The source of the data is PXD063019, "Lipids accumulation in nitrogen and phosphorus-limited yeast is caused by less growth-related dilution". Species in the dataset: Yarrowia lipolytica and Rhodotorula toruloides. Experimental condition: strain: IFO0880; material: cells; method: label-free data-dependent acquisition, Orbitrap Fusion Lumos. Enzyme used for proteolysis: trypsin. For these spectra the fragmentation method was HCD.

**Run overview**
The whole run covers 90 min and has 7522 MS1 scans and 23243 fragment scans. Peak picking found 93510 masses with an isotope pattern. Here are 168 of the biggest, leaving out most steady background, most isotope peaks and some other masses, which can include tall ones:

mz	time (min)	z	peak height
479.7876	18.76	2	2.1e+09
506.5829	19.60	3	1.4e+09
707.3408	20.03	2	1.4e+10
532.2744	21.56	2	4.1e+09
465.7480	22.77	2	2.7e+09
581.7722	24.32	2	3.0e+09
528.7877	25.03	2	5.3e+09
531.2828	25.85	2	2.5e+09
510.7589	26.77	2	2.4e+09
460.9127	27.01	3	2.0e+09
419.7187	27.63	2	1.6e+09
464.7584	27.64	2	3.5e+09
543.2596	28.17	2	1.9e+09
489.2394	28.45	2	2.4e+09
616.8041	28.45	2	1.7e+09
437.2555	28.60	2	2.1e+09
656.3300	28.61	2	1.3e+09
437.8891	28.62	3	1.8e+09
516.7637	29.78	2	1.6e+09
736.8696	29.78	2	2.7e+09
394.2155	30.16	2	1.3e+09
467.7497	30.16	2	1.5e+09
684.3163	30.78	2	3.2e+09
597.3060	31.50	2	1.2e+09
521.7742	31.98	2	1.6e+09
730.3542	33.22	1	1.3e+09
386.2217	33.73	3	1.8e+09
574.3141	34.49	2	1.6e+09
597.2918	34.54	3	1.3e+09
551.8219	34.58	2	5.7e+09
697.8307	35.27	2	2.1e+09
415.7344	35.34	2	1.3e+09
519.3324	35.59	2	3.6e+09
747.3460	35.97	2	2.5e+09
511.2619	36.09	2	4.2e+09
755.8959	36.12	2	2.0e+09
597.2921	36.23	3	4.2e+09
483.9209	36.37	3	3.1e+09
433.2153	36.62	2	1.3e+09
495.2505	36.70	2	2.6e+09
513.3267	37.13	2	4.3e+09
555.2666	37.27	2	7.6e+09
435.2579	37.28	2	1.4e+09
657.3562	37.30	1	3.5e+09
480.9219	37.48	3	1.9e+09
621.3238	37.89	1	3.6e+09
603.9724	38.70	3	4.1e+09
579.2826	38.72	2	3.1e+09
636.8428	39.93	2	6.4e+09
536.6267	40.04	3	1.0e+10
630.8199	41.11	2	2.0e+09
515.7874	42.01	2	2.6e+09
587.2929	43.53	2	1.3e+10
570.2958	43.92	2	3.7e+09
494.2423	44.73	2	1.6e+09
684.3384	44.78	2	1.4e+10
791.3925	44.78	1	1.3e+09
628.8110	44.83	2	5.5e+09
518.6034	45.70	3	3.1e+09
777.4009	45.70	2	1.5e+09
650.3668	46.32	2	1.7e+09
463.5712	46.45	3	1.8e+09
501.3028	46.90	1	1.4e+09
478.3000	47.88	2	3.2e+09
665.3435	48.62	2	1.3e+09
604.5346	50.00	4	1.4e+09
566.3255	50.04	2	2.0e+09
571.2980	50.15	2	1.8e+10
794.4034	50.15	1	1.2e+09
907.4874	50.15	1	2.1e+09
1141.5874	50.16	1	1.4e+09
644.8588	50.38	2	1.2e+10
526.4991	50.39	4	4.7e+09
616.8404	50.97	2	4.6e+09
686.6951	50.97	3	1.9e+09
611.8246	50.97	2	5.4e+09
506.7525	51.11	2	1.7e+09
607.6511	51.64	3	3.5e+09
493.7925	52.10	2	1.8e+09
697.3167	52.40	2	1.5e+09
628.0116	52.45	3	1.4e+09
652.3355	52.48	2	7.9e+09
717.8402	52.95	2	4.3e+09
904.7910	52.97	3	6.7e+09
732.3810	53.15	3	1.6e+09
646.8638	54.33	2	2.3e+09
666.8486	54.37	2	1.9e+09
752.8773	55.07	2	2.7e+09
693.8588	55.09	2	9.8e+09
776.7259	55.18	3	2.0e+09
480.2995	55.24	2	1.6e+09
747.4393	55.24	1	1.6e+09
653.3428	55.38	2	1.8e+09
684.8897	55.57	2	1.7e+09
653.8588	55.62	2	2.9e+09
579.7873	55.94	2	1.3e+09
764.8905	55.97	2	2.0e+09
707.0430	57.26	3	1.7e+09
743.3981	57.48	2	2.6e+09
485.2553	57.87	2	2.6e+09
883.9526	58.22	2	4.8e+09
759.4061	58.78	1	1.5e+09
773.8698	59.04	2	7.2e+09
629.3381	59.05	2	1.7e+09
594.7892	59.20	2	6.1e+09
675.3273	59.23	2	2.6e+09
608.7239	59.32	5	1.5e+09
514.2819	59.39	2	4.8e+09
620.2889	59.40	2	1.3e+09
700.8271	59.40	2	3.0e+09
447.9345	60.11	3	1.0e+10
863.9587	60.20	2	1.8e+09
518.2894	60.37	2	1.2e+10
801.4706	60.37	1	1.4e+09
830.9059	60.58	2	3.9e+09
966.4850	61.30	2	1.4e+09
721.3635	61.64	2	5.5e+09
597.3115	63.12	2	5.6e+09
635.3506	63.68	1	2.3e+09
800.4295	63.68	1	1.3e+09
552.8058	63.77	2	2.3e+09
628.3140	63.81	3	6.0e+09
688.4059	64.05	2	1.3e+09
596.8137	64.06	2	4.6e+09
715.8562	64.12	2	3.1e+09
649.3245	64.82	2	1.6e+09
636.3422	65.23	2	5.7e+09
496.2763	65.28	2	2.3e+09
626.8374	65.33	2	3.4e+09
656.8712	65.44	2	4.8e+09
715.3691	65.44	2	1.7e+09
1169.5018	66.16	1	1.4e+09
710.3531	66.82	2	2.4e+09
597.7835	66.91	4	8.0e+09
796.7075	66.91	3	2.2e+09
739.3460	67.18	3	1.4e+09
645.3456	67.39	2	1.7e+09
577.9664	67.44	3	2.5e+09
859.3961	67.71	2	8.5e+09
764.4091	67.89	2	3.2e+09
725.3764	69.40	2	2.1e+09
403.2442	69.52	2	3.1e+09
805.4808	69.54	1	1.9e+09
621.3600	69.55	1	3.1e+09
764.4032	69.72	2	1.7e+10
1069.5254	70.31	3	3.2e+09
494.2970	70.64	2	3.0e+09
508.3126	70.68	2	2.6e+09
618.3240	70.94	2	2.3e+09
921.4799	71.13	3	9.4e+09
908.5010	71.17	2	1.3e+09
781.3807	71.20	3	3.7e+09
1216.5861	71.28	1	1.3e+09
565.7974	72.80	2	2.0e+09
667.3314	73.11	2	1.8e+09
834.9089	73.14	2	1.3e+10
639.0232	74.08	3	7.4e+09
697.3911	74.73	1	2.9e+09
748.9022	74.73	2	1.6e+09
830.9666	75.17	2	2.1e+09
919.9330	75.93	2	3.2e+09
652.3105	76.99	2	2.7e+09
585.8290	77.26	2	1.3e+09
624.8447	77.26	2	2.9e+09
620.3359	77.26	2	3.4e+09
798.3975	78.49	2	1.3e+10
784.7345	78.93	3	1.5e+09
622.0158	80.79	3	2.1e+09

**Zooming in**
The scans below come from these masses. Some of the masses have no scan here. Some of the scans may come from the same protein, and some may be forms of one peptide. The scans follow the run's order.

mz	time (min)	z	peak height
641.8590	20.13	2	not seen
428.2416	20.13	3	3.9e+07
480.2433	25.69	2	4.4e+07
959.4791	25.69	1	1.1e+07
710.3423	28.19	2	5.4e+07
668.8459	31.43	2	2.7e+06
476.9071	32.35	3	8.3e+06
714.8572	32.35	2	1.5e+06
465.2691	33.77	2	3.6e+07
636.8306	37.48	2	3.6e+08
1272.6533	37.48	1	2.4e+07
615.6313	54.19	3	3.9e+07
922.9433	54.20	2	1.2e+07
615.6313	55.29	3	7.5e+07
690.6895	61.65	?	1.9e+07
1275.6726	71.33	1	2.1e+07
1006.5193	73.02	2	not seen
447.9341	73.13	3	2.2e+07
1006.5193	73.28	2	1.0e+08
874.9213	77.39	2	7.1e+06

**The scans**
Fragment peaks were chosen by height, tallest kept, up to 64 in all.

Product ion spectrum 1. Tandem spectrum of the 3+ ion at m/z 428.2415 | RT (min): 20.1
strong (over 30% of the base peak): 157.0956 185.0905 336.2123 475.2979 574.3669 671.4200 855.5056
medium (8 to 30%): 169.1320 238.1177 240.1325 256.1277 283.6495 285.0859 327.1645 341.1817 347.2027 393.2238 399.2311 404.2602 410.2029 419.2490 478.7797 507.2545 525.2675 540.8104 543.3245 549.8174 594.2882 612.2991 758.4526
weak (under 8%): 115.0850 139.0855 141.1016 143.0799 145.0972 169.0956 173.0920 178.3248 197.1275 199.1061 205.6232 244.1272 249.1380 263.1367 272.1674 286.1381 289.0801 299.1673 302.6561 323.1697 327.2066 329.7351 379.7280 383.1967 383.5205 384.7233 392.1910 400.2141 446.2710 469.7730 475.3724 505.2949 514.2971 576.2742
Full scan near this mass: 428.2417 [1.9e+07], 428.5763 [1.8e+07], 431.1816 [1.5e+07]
Proposed sequence: SPAATPSPVATRK
Match confidence: secure
Source protein: Uncharacterized protein (FGENESH: predicted gene_5.345, A0A0K3CB10)
Interpreted peaks: 115.0850 [internal-AA-CO], 141.1016 [internal-PA-CO], 143.0799 [internal-AA], 145.0972 [internal-AT-CO], 157.0956 [a2], 169.0956 [internal-PA], 169.1320 [internal-PV-CO], 173.0920 [internal-AT], 185.0905 [b2], 197.1275 [internal-PV], 199.1061 [internal-TP], 238.1177 [b3-H2O], 240.1325 [internal-PAA], 244.1272 [internal-AAT], 256.1277 [b3], 286.1381 [internal-TPS], 327.1645 [b4], 327.2066 [y6-H2O++], 336.2123 [y6++], 341.1817 [internal-PAAT], 379.7280 [y7++], 399.2311 [y12+++], 404.2602 [y3], 410.2029 [b5-H2O], 419.2490 [y8-H2O++], 469.7730 [y9-H2O++], 475.2979 [y4], 478.7797 [y9++], 505.2949 [y10-H2O++], 507.2545 [b6-H2O], 514.2971 [y10++], 525.2675 [b6], 540.8104 [y11-H2O++], 549.8174 [y11++], 574.3669 [y5], 594.2882 [b7-H2O], 612.2991 [b7], 671.4200 [y6], 758.4526 [y7], 855.5056 [y8]

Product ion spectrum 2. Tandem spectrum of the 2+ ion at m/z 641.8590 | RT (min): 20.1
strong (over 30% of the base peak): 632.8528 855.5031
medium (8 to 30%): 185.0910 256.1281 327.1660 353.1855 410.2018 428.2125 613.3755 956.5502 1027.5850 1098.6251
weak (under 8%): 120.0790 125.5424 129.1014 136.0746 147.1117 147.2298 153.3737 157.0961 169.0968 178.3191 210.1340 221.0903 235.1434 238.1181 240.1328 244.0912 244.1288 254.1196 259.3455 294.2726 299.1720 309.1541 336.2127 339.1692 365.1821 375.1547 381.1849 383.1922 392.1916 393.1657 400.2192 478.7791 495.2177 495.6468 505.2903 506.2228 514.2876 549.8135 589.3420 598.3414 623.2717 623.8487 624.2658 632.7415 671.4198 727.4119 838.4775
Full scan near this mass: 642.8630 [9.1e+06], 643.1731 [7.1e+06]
Same neutral mass as scan 1, at another charge and at about the same time. Shared peaks include that scan's b2, b3, b4, y6, y6++, y8, y9++ and y11++.
Proposed sequence: SPAATPSPVATRK
Match confidence: secure
Source protein: Uncharacterized protein (FGENESH: predicted gene_5.345, A0A0K3CB10)
Interpreted peaks: 129.1014 [y1-H2O], 147.1117 [y1], 157.0961 [a2], 169.0968 [internal-PA], 185.0910 [b2], 238.1181 [b3-H2O], 240.1328 [internal-PAA], 244.1288 [internal-AAT], 256.1281 [b3], 299.1720 [a4], 309.1541 [b4-H2O], 327.1660 [b4], 336.2127 [y6++], 383.1922 [internal-TPSP], 400.2192 [a5], 410.2018 [b5-H2O], 428.2125 [b5], 478.7791 [y9++], 505.2903 [y10-H2O++], 549.8135 [y11++], 589.3420 [y12-H2O++], 598.3414 [y12++], 632.8528 [p-H2O++], 671.4198 [y6], 838.4775 [y8-NH3], 855.5031 [y8], 956.5502 [y9], 1027.5850 [y10], 1098.6251 [y11]

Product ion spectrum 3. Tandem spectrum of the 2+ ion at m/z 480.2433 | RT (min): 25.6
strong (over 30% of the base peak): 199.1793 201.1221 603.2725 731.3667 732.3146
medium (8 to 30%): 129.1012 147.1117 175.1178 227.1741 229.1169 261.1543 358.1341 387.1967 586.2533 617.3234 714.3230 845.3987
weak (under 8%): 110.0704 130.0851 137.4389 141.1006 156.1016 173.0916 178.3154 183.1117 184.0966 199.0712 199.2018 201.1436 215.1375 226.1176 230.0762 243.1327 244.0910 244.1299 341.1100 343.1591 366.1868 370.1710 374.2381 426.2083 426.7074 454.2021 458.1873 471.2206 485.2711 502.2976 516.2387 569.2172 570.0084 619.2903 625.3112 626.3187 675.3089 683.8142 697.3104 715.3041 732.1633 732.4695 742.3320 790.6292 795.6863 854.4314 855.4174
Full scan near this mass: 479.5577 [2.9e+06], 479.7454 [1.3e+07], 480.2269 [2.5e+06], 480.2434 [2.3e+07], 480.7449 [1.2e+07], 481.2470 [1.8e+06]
Proposed sequence: DLNDQINK
Match confidence: secure
Source protein: Pre-mRNA-splicing factor ISY1 (FGENESH: predicted gene_1.160, A0A061AIR9)
Interpreted peaks: 129.1012 [y1-H2O], 130.0851 [y1-NH3], 147.1117 [y1], 201.1221 [a2], 229.1169 [b2], 230.0762 [internal-ND], 244.0910 [internal-DQ], 244.1299 [y2-NH3], 261.1543 [y2], 343.1591 [b3], 358.1341 [internal-NDQ], 366.1868 [y6++], 374.2381 [y3], 458.1873 [b4], 471.2206 [internal-LNDQ], 485.2711 [y4-NH3], 502.2976 [y4], 569.2172 [b5-NH3], 617.3234 [y5], 731.3667 [y6]
Probably mixed in: LLESEPDR (2+), giving 175.1178 [y1], 227.1741 [b2], 387.1967 [y3], 516.2387 [y4], 603.2725 [y5], 732.3146 [y6], 845.3987 [y7]

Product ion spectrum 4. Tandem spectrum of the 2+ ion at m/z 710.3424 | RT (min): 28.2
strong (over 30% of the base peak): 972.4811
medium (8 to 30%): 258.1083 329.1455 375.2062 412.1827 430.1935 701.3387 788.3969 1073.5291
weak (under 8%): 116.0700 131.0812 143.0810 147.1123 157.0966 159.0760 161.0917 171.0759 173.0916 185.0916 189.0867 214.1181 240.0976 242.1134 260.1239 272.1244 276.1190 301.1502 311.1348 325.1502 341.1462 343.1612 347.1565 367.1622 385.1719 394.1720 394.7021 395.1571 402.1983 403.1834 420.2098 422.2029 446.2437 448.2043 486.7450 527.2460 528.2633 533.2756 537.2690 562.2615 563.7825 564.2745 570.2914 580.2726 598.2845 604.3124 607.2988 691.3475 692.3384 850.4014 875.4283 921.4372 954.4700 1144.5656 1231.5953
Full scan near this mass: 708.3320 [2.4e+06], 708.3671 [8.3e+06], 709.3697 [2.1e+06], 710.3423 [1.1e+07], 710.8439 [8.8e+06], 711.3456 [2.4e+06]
Proposed sequence: STSATPSPSASAPMK
Match confidence: secure
Source protein: Uncharacterized protein (FGENESH: predicted gene_5.345, A0A0K3CB10)
Interpreted peaks: 131.0812 [internal-SA-CO], 147.1123 [y1], 157.0966 [internal-PS-CO], 159.0760 [internal-SA], 161.0917 [a2], 171.0759 [b2-H2O], 173.0916 [internal-AT], 185.0916 [internal-PS], 189.0867 [b2], 242.1134 [internal-TSA-H2O], 258.1083 [b3-H2O], 260.1239 [internal-TSA], 272.1244 [internal-SPS], 276.1190 [b3], 329.1455 [b4-H2O], 343.1612 [internal-SPSA], 347.1565 [b4], 375.2062 [y3], 394.7021 [y8++], 420.2098 [a5], 430.1935 [b5-H2O], 446.2437 [y4], 448.2043 [b5], 486.7450 [y10++], 527.2460 [b6-H2O], 528.2633 [y11-H2O++], 533.2756 [y5], 537.2690 [y11++], 563.7825 [y12-H2O++], 564.2745 [y12-NH3++], 604.3124 [y6], 607.2988 [y13-H2O++], 691.3475 [y7], 701.3387 [p-H2O++], 788.3969 [y8], 875.4283 [y9], 954.4700 [y10-H2O], 972.4811 [y10], 1073.5291 [y11], 1144.5656 [y12], 1231.5953 [y13]

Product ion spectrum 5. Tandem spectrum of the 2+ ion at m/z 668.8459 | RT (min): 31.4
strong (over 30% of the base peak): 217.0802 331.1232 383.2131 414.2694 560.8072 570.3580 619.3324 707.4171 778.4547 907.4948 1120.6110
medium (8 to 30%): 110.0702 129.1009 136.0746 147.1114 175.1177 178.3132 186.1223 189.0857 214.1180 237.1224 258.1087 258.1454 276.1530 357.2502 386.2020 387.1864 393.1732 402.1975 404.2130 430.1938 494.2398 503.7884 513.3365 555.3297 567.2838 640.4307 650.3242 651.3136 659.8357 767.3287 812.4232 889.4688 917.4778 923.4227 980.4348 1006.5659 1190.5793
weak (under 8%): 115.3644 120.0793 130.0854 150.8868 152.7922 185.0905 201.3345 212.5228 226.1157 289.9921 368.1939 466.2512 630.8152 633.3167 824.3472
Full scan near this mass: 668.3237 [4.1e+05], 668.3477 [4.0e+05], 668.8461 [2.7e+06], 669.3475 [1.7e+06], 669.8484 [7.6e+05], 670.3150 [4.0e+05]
Proposed sequence: SENVEAHGVGPLK
Match confidence: secure
Source protein: RHTO0S05e01838g1_1 (RHTO0S_05e01838g, A0A061ARQ7)
Interpreted peaks: 110.0702 [immonium H], 129.1009 [y1-H2O], 130.0854 [y1-NH3], 147.1114 [y1], 186.1223 [internal-NV-CO], 189.0857 [a2], 214.1180 [internal-NV], 217.0802 [b2], 331.1232 [b3], 357.2502 [y3], 402.1975 [a4], 414.2694 [y4], 430.1938 [b4], 503.7884 [y10++], 513.3365 [y5], 560.8072 [y11++], 570.3580 [y6], 659.8357 [p-H2O++], 707.4171 [y7], 767.3287 [b7], 778.4547 [y8], 824.3472 [b8], 907.4948 [y9], 923.4227 [b9], 980.4348 [b10], 1006.5659 [y10], 1120.6110 [y11], 1190.5793 [b12]

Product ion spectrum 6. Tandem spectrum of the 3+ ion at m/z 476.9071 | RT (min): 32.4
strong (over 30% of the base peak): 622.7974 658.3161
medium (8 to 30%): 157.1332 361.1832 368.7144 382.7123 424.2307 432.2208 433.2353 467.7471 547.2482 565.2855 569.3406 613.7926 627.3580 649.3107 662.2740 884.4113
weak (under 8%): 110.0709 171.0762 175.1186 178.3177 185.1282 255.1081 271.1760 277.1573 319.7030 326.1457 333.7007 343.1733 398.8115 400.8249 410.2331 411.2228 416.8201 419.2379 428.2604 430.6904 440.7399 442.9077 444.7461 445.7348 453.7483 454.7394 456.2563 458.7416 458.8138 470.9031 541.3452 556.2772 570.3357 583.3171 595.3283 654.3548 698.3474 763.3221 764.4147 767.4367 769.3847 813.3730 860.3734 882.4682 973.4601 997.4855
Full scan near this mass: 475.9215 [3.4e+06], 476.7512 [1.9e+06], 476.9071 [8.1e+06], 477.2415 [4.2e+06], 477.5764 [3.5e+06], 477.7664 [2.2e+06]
Proposed sequence: LADRLPTDDAGER
Match confidence: secure
Source protein: BY PROTMAP: gi|472586923|gb|EMS24422.1| Ankyrin repeat protein [Rhodosporidium toruloides NP11] gi|647394898|emb|CDR36133.1| RHTO0S01e14994g1_1 [Rhodosporidium toruloides] (FGENESH: predicted gene_1.691, A0A0K3C8M6)
Interpreted peaks: 157.1332 [a2], 175.1186 [y1], 185.1282 [b2], 333.7007 [b6++], 343.1733 [y3-H2O], 361.1832 [y3], 428.2604 [a4], 430.6904 [y8++], 432.2208 [y4], 456.2563 [b4], 470.9031 [p-H2O+++], 541.3452 [a5], 547.2482 [y5], 556.2772 [y10-H2O++], 565.2855 [y10++], 569.3406 [b5], 613.7926 [y11-H2O++], 622.7974 [y11++], 649.3107 [y12-H2O++], 658.3161 [y12++], 662.2740 [y6], 763.3221 [y7], 767.4367 [b7], 860.3734 [y8], 882.4682 [b8], 973.4601 [y9]

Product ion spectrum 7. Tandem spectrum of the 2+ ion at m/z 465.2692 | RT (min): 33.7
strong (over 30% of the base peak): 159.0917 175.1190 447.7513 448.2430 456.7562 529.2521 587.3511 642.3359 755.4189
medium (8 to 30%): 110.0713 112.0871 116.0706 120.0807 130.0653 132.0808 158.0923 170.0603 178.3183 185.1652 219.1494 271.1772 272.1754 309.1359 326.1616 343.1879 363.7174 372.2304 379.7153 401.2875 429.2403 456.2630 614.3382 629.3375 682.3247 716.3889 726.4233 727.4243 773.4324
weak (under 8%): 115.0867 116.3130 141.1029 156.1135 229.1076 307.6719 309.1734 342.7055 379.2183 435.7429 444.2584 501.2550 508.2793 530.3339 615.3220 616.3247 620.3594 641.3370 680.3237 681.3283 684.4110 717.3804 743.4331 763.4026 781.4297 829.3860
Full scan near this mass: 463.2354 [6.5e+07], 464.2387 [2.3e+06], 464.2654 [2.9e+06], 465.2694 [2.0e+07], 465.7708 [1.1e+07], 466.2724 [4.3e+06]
Proposed sequence: WRGEILR
Match confidence: probable
Source protein: Pre-mRNA-splicing factor ISY1 (FGENESH: predicted gene_1.160, A0A061AIR9)
Interpreted peaks: 112.0871 [immonium R-NH3], 158.0923 [y1-NH3], 159.0917 [immonium W], 175.1190 [y1], 271.1772 [y2-NH3], 326.1616 [b2-NH3], 343.1879 [b2], 363.7174 [y6-NH3++], 372.2304 [y6++], 401.2875 [y3], 456.2630 [p-H2O++], 456.7562 [p-NH3++], 501.2550 [a4], 529.2521 [b4], 530.3339 [y4], 587.3511 [y5], 614.3382 [a5], 642.3359 [b5], 726.4233 [y6-NH3], 727.4243 [a6], 755.4189 [b6]

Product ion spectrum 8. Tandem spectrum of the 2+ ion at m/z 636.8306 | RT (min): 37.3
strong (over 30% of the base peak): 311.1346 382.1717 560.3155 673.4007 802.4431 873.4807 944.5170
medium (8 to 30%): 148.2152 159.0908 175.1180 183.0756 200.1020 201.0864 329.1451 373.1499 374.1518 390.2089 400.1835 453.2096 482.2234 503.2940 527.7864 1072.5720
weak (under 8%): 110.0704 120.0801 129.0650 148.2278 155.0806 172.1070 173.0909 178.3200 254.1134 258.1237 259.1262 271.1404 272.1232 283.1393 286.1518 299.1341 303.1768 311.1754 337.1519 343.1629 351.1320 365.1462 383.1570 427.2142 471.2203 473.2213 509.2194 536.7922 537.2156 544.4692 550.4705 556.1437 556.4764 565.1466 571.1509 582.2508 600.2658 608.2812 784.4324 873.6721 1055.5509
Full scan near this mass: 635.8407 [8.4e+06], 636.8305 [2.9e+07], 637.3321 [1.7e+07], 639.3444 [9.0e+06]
Proposed sequence: EAQAAELGLSQR
Match confidence: secure
Source protein: Pre-mRNA-splicing factor ISY1 (FGENESH: predicted gene_1.160, A0A061AIR9)
Interpreted peaks: 172.1070 [internal-AQ-CO], 173.0909 [a2], 175.1180 [y1], 183.0756 [b2-H2O], 200.1020 [internal-AQ], 201.0864 [b2], 254.1134 [internal-AAE-H2O], 271.1404 [internal-AQA], 272.1232 [internal-AAE], 286.1518 [y2-NH3], 303.1768 [y2], 311.1346 [b3-H2O], 329.1451 [b3], 382.1717 [b4-H2O], 383.1570 [b4-NH3], 390.2089 [y3], 400.1835 [b4], 453.2096 [b5-H2O], 471.2203 [b5], 503.2940 [y4], 527.7864 [y10-H2O++], 536.7922 [y10++], 560.3155 [y5], 582.2508 [b6-H2O], 600.2658 [b6], 673.4007 [y6], 784.4324 [y7-H2O], 802.4431 [y7], 873.4807 [y8], 944.5170 [y9], 1055.5509 [y10-NH3], 1072.5720 [y10]

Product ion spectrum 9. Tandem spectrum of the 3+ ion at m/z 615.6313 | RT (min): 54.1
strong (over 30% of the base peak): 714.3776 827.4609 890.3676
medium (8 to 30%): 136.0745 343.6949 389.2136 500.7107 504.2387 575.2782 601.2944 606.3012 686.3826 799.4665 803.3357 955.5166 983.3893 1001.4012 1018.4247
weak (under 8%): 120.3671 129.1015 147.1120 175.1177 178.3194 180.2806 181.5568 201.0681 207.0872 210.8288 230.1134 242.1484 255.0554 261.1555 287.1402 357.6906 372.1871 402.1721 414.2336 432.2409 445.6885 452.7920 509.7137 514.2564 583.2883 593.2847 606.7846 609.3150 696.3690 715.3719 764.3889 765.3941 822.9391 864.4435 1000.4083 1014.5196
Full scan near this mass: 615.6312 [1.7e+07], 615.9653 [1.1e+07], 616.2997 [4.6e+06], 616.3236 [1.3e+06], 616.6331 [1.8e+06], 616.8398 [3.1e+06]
Proposed sequence: ERVESLIQSC[Nethylmaleimide]ADQGGK
Match confidence: secure
Source protein: methylmalonate-semialdehyde dehydrogenase (CoA acylating) (RHTO0S_03e07954g, A0A061AL30)
Interpreted peaks: 129.1015 [y1-H2O], 147.1120 [y1], 242.1484 [internal-IQ], 261.1555 [y3], 357.6906 [b6++], 372.1871 [y4-NH3], 389.2136 [y4], 402.1721 [y7++], 414.2336 [b7++], 445.6885 [y8++], 500.7107 [y9-H2O++], 504.2387 [y5], 509.7137 [y9++], 514.2564 [b4], 575.2782 [y6], 583.2883 [b5-H2O], 601.2944 [b5], 686.3826 [a6], 696.3690 [b6-H2O], 714.3776 [b6], 799.4665 [a7], 803.3357 [y7], 827.4609 [b7], 890.3676 [y8], 955.5166 [b8], 1000.4083 [y9-H2O], 1001.4012 [y9-NH3], 1018.4247 [y9]

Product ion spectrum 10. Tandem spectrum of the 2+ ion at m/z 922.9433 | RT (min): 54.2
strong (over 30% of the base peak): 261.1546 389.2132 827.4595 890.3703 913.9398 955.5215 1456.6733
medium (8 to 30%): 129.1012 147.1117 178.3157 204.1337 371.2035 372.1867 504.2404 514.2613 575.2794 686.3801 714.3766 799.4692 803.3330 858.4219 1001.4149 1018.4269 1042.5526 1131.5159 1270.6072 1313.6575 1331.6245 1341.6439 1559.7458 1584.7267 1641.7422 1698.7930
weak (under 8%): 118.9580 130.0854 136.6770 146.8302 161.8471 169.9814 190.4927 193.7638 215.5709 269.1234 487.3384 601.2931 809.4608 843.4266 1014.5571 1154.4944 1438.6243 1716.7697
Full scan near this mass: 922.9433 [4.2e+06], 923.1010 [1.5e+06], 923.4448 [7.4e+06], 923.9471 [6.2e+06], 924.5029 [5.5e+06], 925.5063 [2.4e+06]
Same neutral mass as scan 9, at another charge and at about the same time. The peaks in common include that scan's y1, y3, y4, y5, y6, y7, y8 and y9.
Proposed sequence: ERVESLIQSC[Nethylmaleimide]ADQGGK
Match confidence: secure
Source protein: methylmalonate-semialdehyde dehydrogenase (CoA acylating) (RHTO0S_03e07954g, A0A061AL30)
Interpreted peaks: 129.1012 [y1-H2O], 130.0854 [y1-NH3], 147.1117 [y1], 204.1337 [y2], 261.1546 [y3], 269.1234 [b2-NH3], 371.2035 [y4-H2O], 372.1867 [y4-NH3], 389.2132 [y4], 504.2404 [y5], 514.2613 [b4], 575.2794 [y6], 601.2931 [b5], 686.3801 [a6], 714.3766 [b6], 799.4692 [a7], 803.3330 [y7], 827.4595 [b7], 858.4219 [y15++], 890.3703 [y8], 913.9398 [p-H2O++], 955.5215 [b8], 1014.5571 [a9], 1018.4269 [y9], 1042.5526 [b9], 1131.5159 [y10], 1270.6072 [b10], 1313.6575 [a11], 1331.6245 [y12], 1341.6439 [b11], 1456.6733 [b12], 1559.7458 [y14], 1584.7267 [b13], 1641.7422 [b14]

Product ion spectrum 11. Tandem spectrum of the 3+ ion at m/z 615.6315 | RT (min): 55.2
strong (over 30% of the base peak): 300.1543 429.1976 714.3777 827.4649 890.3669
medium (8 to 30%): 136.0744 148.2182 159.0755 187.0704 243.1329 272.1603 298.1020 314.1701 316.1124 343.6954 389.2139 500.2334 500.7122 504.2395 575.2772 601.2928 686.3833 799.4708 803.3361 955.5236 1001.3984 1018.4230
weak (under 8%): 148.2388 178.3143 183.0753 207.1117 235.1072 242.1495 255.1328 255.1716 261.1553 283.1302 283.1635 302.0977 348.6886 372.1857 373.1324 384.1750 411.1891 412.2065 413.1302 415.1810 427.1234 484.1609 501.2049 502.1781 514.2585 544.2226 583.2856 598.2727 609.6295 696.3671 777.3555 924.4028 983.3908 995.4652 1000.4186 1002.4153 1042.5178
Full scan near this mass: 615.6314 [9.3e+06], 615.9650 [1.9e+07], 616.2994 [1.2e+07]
Same precursor as scan 9. Shared peaks include scan 9's b8, y3, y4, y5, y6, y7, y8 and y9.
Proposed sequence: ERVESLIQSC[Nethylmaleimide]ADQGGK
Match confidence: secure
Source protein: methylmalonate-semialdehyde dehydrogenase (CoA acylating) (RHTO0S_03e07954g, A0A061AL30)
Interpreted peaks: 159.0755 [internal-AD-CO], 187.0704 [internal-AD], 242.1495 [internal-IQ], 261.1553 [y3], 348.6886 [b6-H2O++], 372.1857 [y4-NH3], 389.2139 [y4], 500.7122 [y9-H2O++], 501.2049 [y9-NH3++], 504.2395 [y5], 514.2585 [b4], 575.2772 [y6], 583.2856 [b5-H2O], 601.2928 [b5], 609.6295 [p-H2O+++], 686.3833 [a6], 696.3671 [b6-H2O], 714.3777 [b6], 799.4708 [a7], 803.3361 [y7], 827.4649 [b7], 890.3669 [y8], 955.5236 [b8], 1000.4186 [y9-H2O], 1001.3984 [y9-NH3], 1018.4230 [y9]

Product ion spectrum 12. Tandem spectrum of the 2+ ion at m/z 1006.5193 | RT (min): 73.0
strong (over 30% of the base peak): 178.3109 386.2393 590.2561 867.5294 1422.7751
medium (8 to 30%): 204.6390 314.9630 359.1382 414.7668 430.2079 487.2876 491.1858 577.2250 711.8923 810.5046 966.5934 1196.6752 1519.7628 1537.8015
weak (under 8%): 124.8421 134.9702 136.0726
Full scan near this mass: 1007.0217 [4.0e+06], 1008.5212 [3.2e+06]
Proposed sequence: VGNGFDPETEVGPLITPAAK
Match confidence: probable
Source protein: methylmalonate-semialdehyde dehydrogenase (CoA acylating) (RHTO0S_03e07954g, A0A061AL30)
Interpreted peaks: 386.2393 [y4], 487.2876 [y5], 590.2561 [b6], 711.8923 [y14++], 810.5046 [y8], 867.5294 [y9], 966.5934 [y10], 1196.6752 [y12], 1422.7751 [y14], 1537.8015 [y15]

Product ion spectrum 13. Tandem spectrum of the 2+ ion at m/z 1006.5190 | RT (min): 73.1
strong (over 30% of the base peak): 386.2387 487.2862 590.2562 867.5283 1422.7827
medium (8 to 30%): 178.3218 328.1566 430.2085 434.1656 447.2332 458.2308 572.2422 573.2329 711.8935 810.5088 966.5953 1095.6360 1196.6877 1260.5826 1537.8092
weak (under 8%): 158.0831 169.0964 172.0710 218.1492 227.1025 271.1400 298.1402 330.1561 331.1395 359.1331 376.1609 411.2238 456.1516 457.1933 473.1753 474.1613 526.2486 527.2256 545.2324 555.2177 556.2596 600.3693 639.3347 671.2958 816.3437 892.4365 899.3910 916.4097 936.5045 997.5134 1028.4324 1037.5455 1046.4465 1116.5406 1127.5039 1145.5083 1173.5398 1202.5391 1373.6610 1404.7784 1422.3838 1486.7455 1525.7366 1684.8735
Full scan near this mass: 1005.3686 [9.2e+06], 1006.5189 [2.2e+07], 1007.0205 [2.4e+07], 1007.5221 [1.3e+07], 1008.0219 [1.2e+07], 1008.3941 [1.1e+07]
The same precursor as scan 12 and at about the same time. The peaks in common include scan 12's y5, y8, y9, y10, y12, y14, y14++ and y15.
Proposed sequence: VGNGFDPETEVGPLITPAAK
Match confidence: secure
Source protein: methylmalonate-semialdehyde dehydrogenase (CoA acylating) (RHTO0S_03e07954g, A0A061AL30)
Interpreted peaks: 169.0964 [internal-PA], 172.0710 [internal-GN], 218.1492 [y2], 227.1025 [internal-PE], 271.1400 [b3], 328.1566 [b4], 376.1609 [internal-GNGF], 386.2387 [y4], 434.1656 [internal-NGFD], 457.1933 [internal-PETE], 487.2862 [y5], 556.2596 [internal-PETEV], 572.2422 [b6-H2O], 573.2329 [b6-NH3], 590.2562 [b6], 600.3693 [y6], 711.8935 [y14++], 810.5088 [y8], 816.3437 [b8], 867.5283 [y9], 899.3910 [b9-H2O], 966.5953 [y10], 997.5134 [p-H2O++], 1028.4324 [b10-H2O], 1046.4465 [b10], 1095.6360 [y11], 1127.5039 [b11-H2O], 1145.5083 [b11], 1196.6877 [y12], 1202.5391 [b12], 1404.7784 [y14-H2O], 1422.7827 [y14], 1525.7366 [b15], 1537.8092 [y15], 1684.8735 [y16]

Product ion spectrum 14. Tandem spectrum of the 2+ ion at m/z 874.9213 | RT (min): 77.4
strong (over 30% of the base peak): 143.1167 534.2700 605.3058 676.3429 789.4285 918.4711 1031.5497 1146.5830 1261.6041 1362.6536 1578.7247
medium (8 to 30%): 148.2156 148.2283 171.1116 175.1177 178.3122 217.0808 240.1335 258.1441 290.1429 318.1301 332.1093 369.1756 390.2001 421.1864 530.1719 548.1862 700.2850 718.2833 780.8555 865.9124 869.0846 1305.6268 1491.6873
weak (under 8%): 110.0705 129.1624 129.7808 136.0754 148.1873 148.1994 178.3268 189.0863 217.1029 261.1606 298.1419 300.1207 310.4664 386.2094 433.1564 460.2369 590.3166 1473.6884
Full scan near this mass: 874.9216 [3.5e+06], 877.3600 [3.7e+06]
Proposed sequence: AVSETDDLELAALMDR
Match confidence: secure
Source protein: Eukaryotic translation initiation factor 2 subunit alpha (Rt10032_c07g3332, A0A511KHB3)
Interpreted peaks: 143.1167 [a2], 171.1116 [b2], 175.1177 [y1], 189.0863 [internal-SE-CO], 217.0808 [internal-SE], 240.1335 [b3-H2O], 258.1441 [b3], 290.1429 [y2], 300.1207 [internal-SET-H2O], 318.1301 [internal-SET], 332.1093 [internal-TDD], 369.1756 [b4-H2O], 421.1864 [y3], 433.1564 [internal-SETD], 534.2700 [y4], 605.3058 [y5], 676.3429 [y6], 700.2850 [b7-H2O], 718.2833 [b7], 780.8555 [y14-H2O++], 789.4285 [y7], 865.9124 [p-H2O++], 918.4711 [y8], 1031.5497 [y9], 1146.5830 [y10], 1261.6041 [y11], 1362.6536 [y12], 1473.6884 [y13-H2O], 1491.6873 [y13], 1578.7247 [y14]

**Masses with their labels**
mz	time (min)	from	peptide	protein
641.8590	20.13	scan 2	SPAATPSPVATRK	Uncharacterized protein (A0A0K3CB10)
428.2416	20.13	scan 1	SPAATPSPVATRK	Uncharacterized protein (A0A0K3CB10)
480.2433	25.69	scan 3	DLNDQINK	Pre-mRNA-splicing factor ISY1 (A0A061AIR9)
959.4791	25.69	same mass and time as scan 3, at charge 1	DLNDQINK	Pre-mRNA-splicing factor ISY1 (A0A061AIR9)
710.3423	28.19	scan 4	STSATPSPSASAPMK	Uncharacterized protein (A0A0K3CB10)
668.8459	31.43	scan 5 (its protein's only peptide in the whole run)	SENVEAHGVGPLK	RHTO0S05e01838g1_1 (A0A061ARQ7) (rests on one peptide)
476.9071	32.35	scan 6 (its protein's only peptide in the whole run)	LADRLPTDDAGER	BY PROTMAP: gi|472586923|gb|EMS24422.1| Ankyrin repeat protein [Rhodosporidium toruloides NP11] gi|647394898|emb|CDR36133.1| RHTO0S01e14994g1_1 [Rhodosporidium toruloides] (A0A0K3C8M6) (rests on one peptide)
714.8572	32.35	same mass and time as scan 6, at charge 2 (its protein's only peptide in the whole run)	LADRLPTDDAGER	BY PROTMAP: gi|472586923|gb|EMS24422.1| Ankyrin repeat protein [Rhodosporidium toruloides NP11] gi|647394898|emb|CDR36133.1| RHTO0S01e14994g1_1 [Rhodosporidium toruloides] (A0A0K3C8M6) (rests on one peptide)
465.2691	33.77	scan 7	WRGEILR	Pre-mRNA-splicing factor ISY1 (A0A061AIR9)
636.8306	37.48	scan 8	EAQAAELGLSQR	Pre-mRNA-splicing factor ISY1 (A0A061AIR9)
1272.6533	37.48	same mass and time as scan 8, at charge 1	EAQAAELGLSQR	Pre-mRNA-splicing factor ISY1 (A0A061AIR9)
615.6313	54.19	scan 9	ERVESLIQSC[Nethylmaleimide]ADQGGK	methylmalonate-semialdehyde dehydrogenase (CoA acylating) (A0A061AL30)
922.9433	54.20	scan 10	ERVESLIQSC[Nethylmaleimide]ADQGGK	methylmalonate-semialdehyde dehydrogenase (CoA acylating) (A0A061AL30)
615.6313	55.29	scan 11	ERVESLIQSC[Nethylmaleimide]ADQGGK	methylmalonate-semialdehyde dehydrogenase (CoA acylating) (A0A061AL30)
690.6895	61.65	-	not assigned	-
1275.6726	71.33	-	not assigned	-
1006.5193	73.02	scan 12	VGNGFDPETEVGPLITPAAK	methylmalonate-semialdehyde dehydrogenase (CoA acylating) (A0A061AL30)
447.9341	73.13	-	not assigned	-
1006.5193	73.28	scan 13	VGNGFDPETEVGPLITPAAK	methylmalonate-semialdehyde dehydrogenase (CoA acylating) (A0A061AL30)
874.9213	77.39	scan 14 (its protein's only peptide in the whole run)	AVSETDDLELAALMDR	Eukaryotic translation initiation factor 2 subunit alpha (A0A511KHB3) (rests on one peptide)

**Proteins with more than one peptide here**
- Scans 1, 2 and 4: 2 peptides of Uncharacterized protein (FGENESH: predicted gene_5.345, A0A0K3CB10). These scans cover residues 681-693 and 748-762 of its 938 residues.
- Scans 3, 7 and 8: 3 peptides of Pre-mRNA-splicing factor ISY1 (FGENESH: predicted gene_1.160, A0A061AIR9). These scans cover residues 17-28, 48-54 and 75-82 of its 308 residues.
- Scans 9, 10, 11, 12 and 13: 2 peptides of methylmalonate-semialdehyde dehydrogenase (CoA acylating) (RHTO0S_03e07954g, A0A061AL30). These scans cover residues 357-392 of its 545 residues.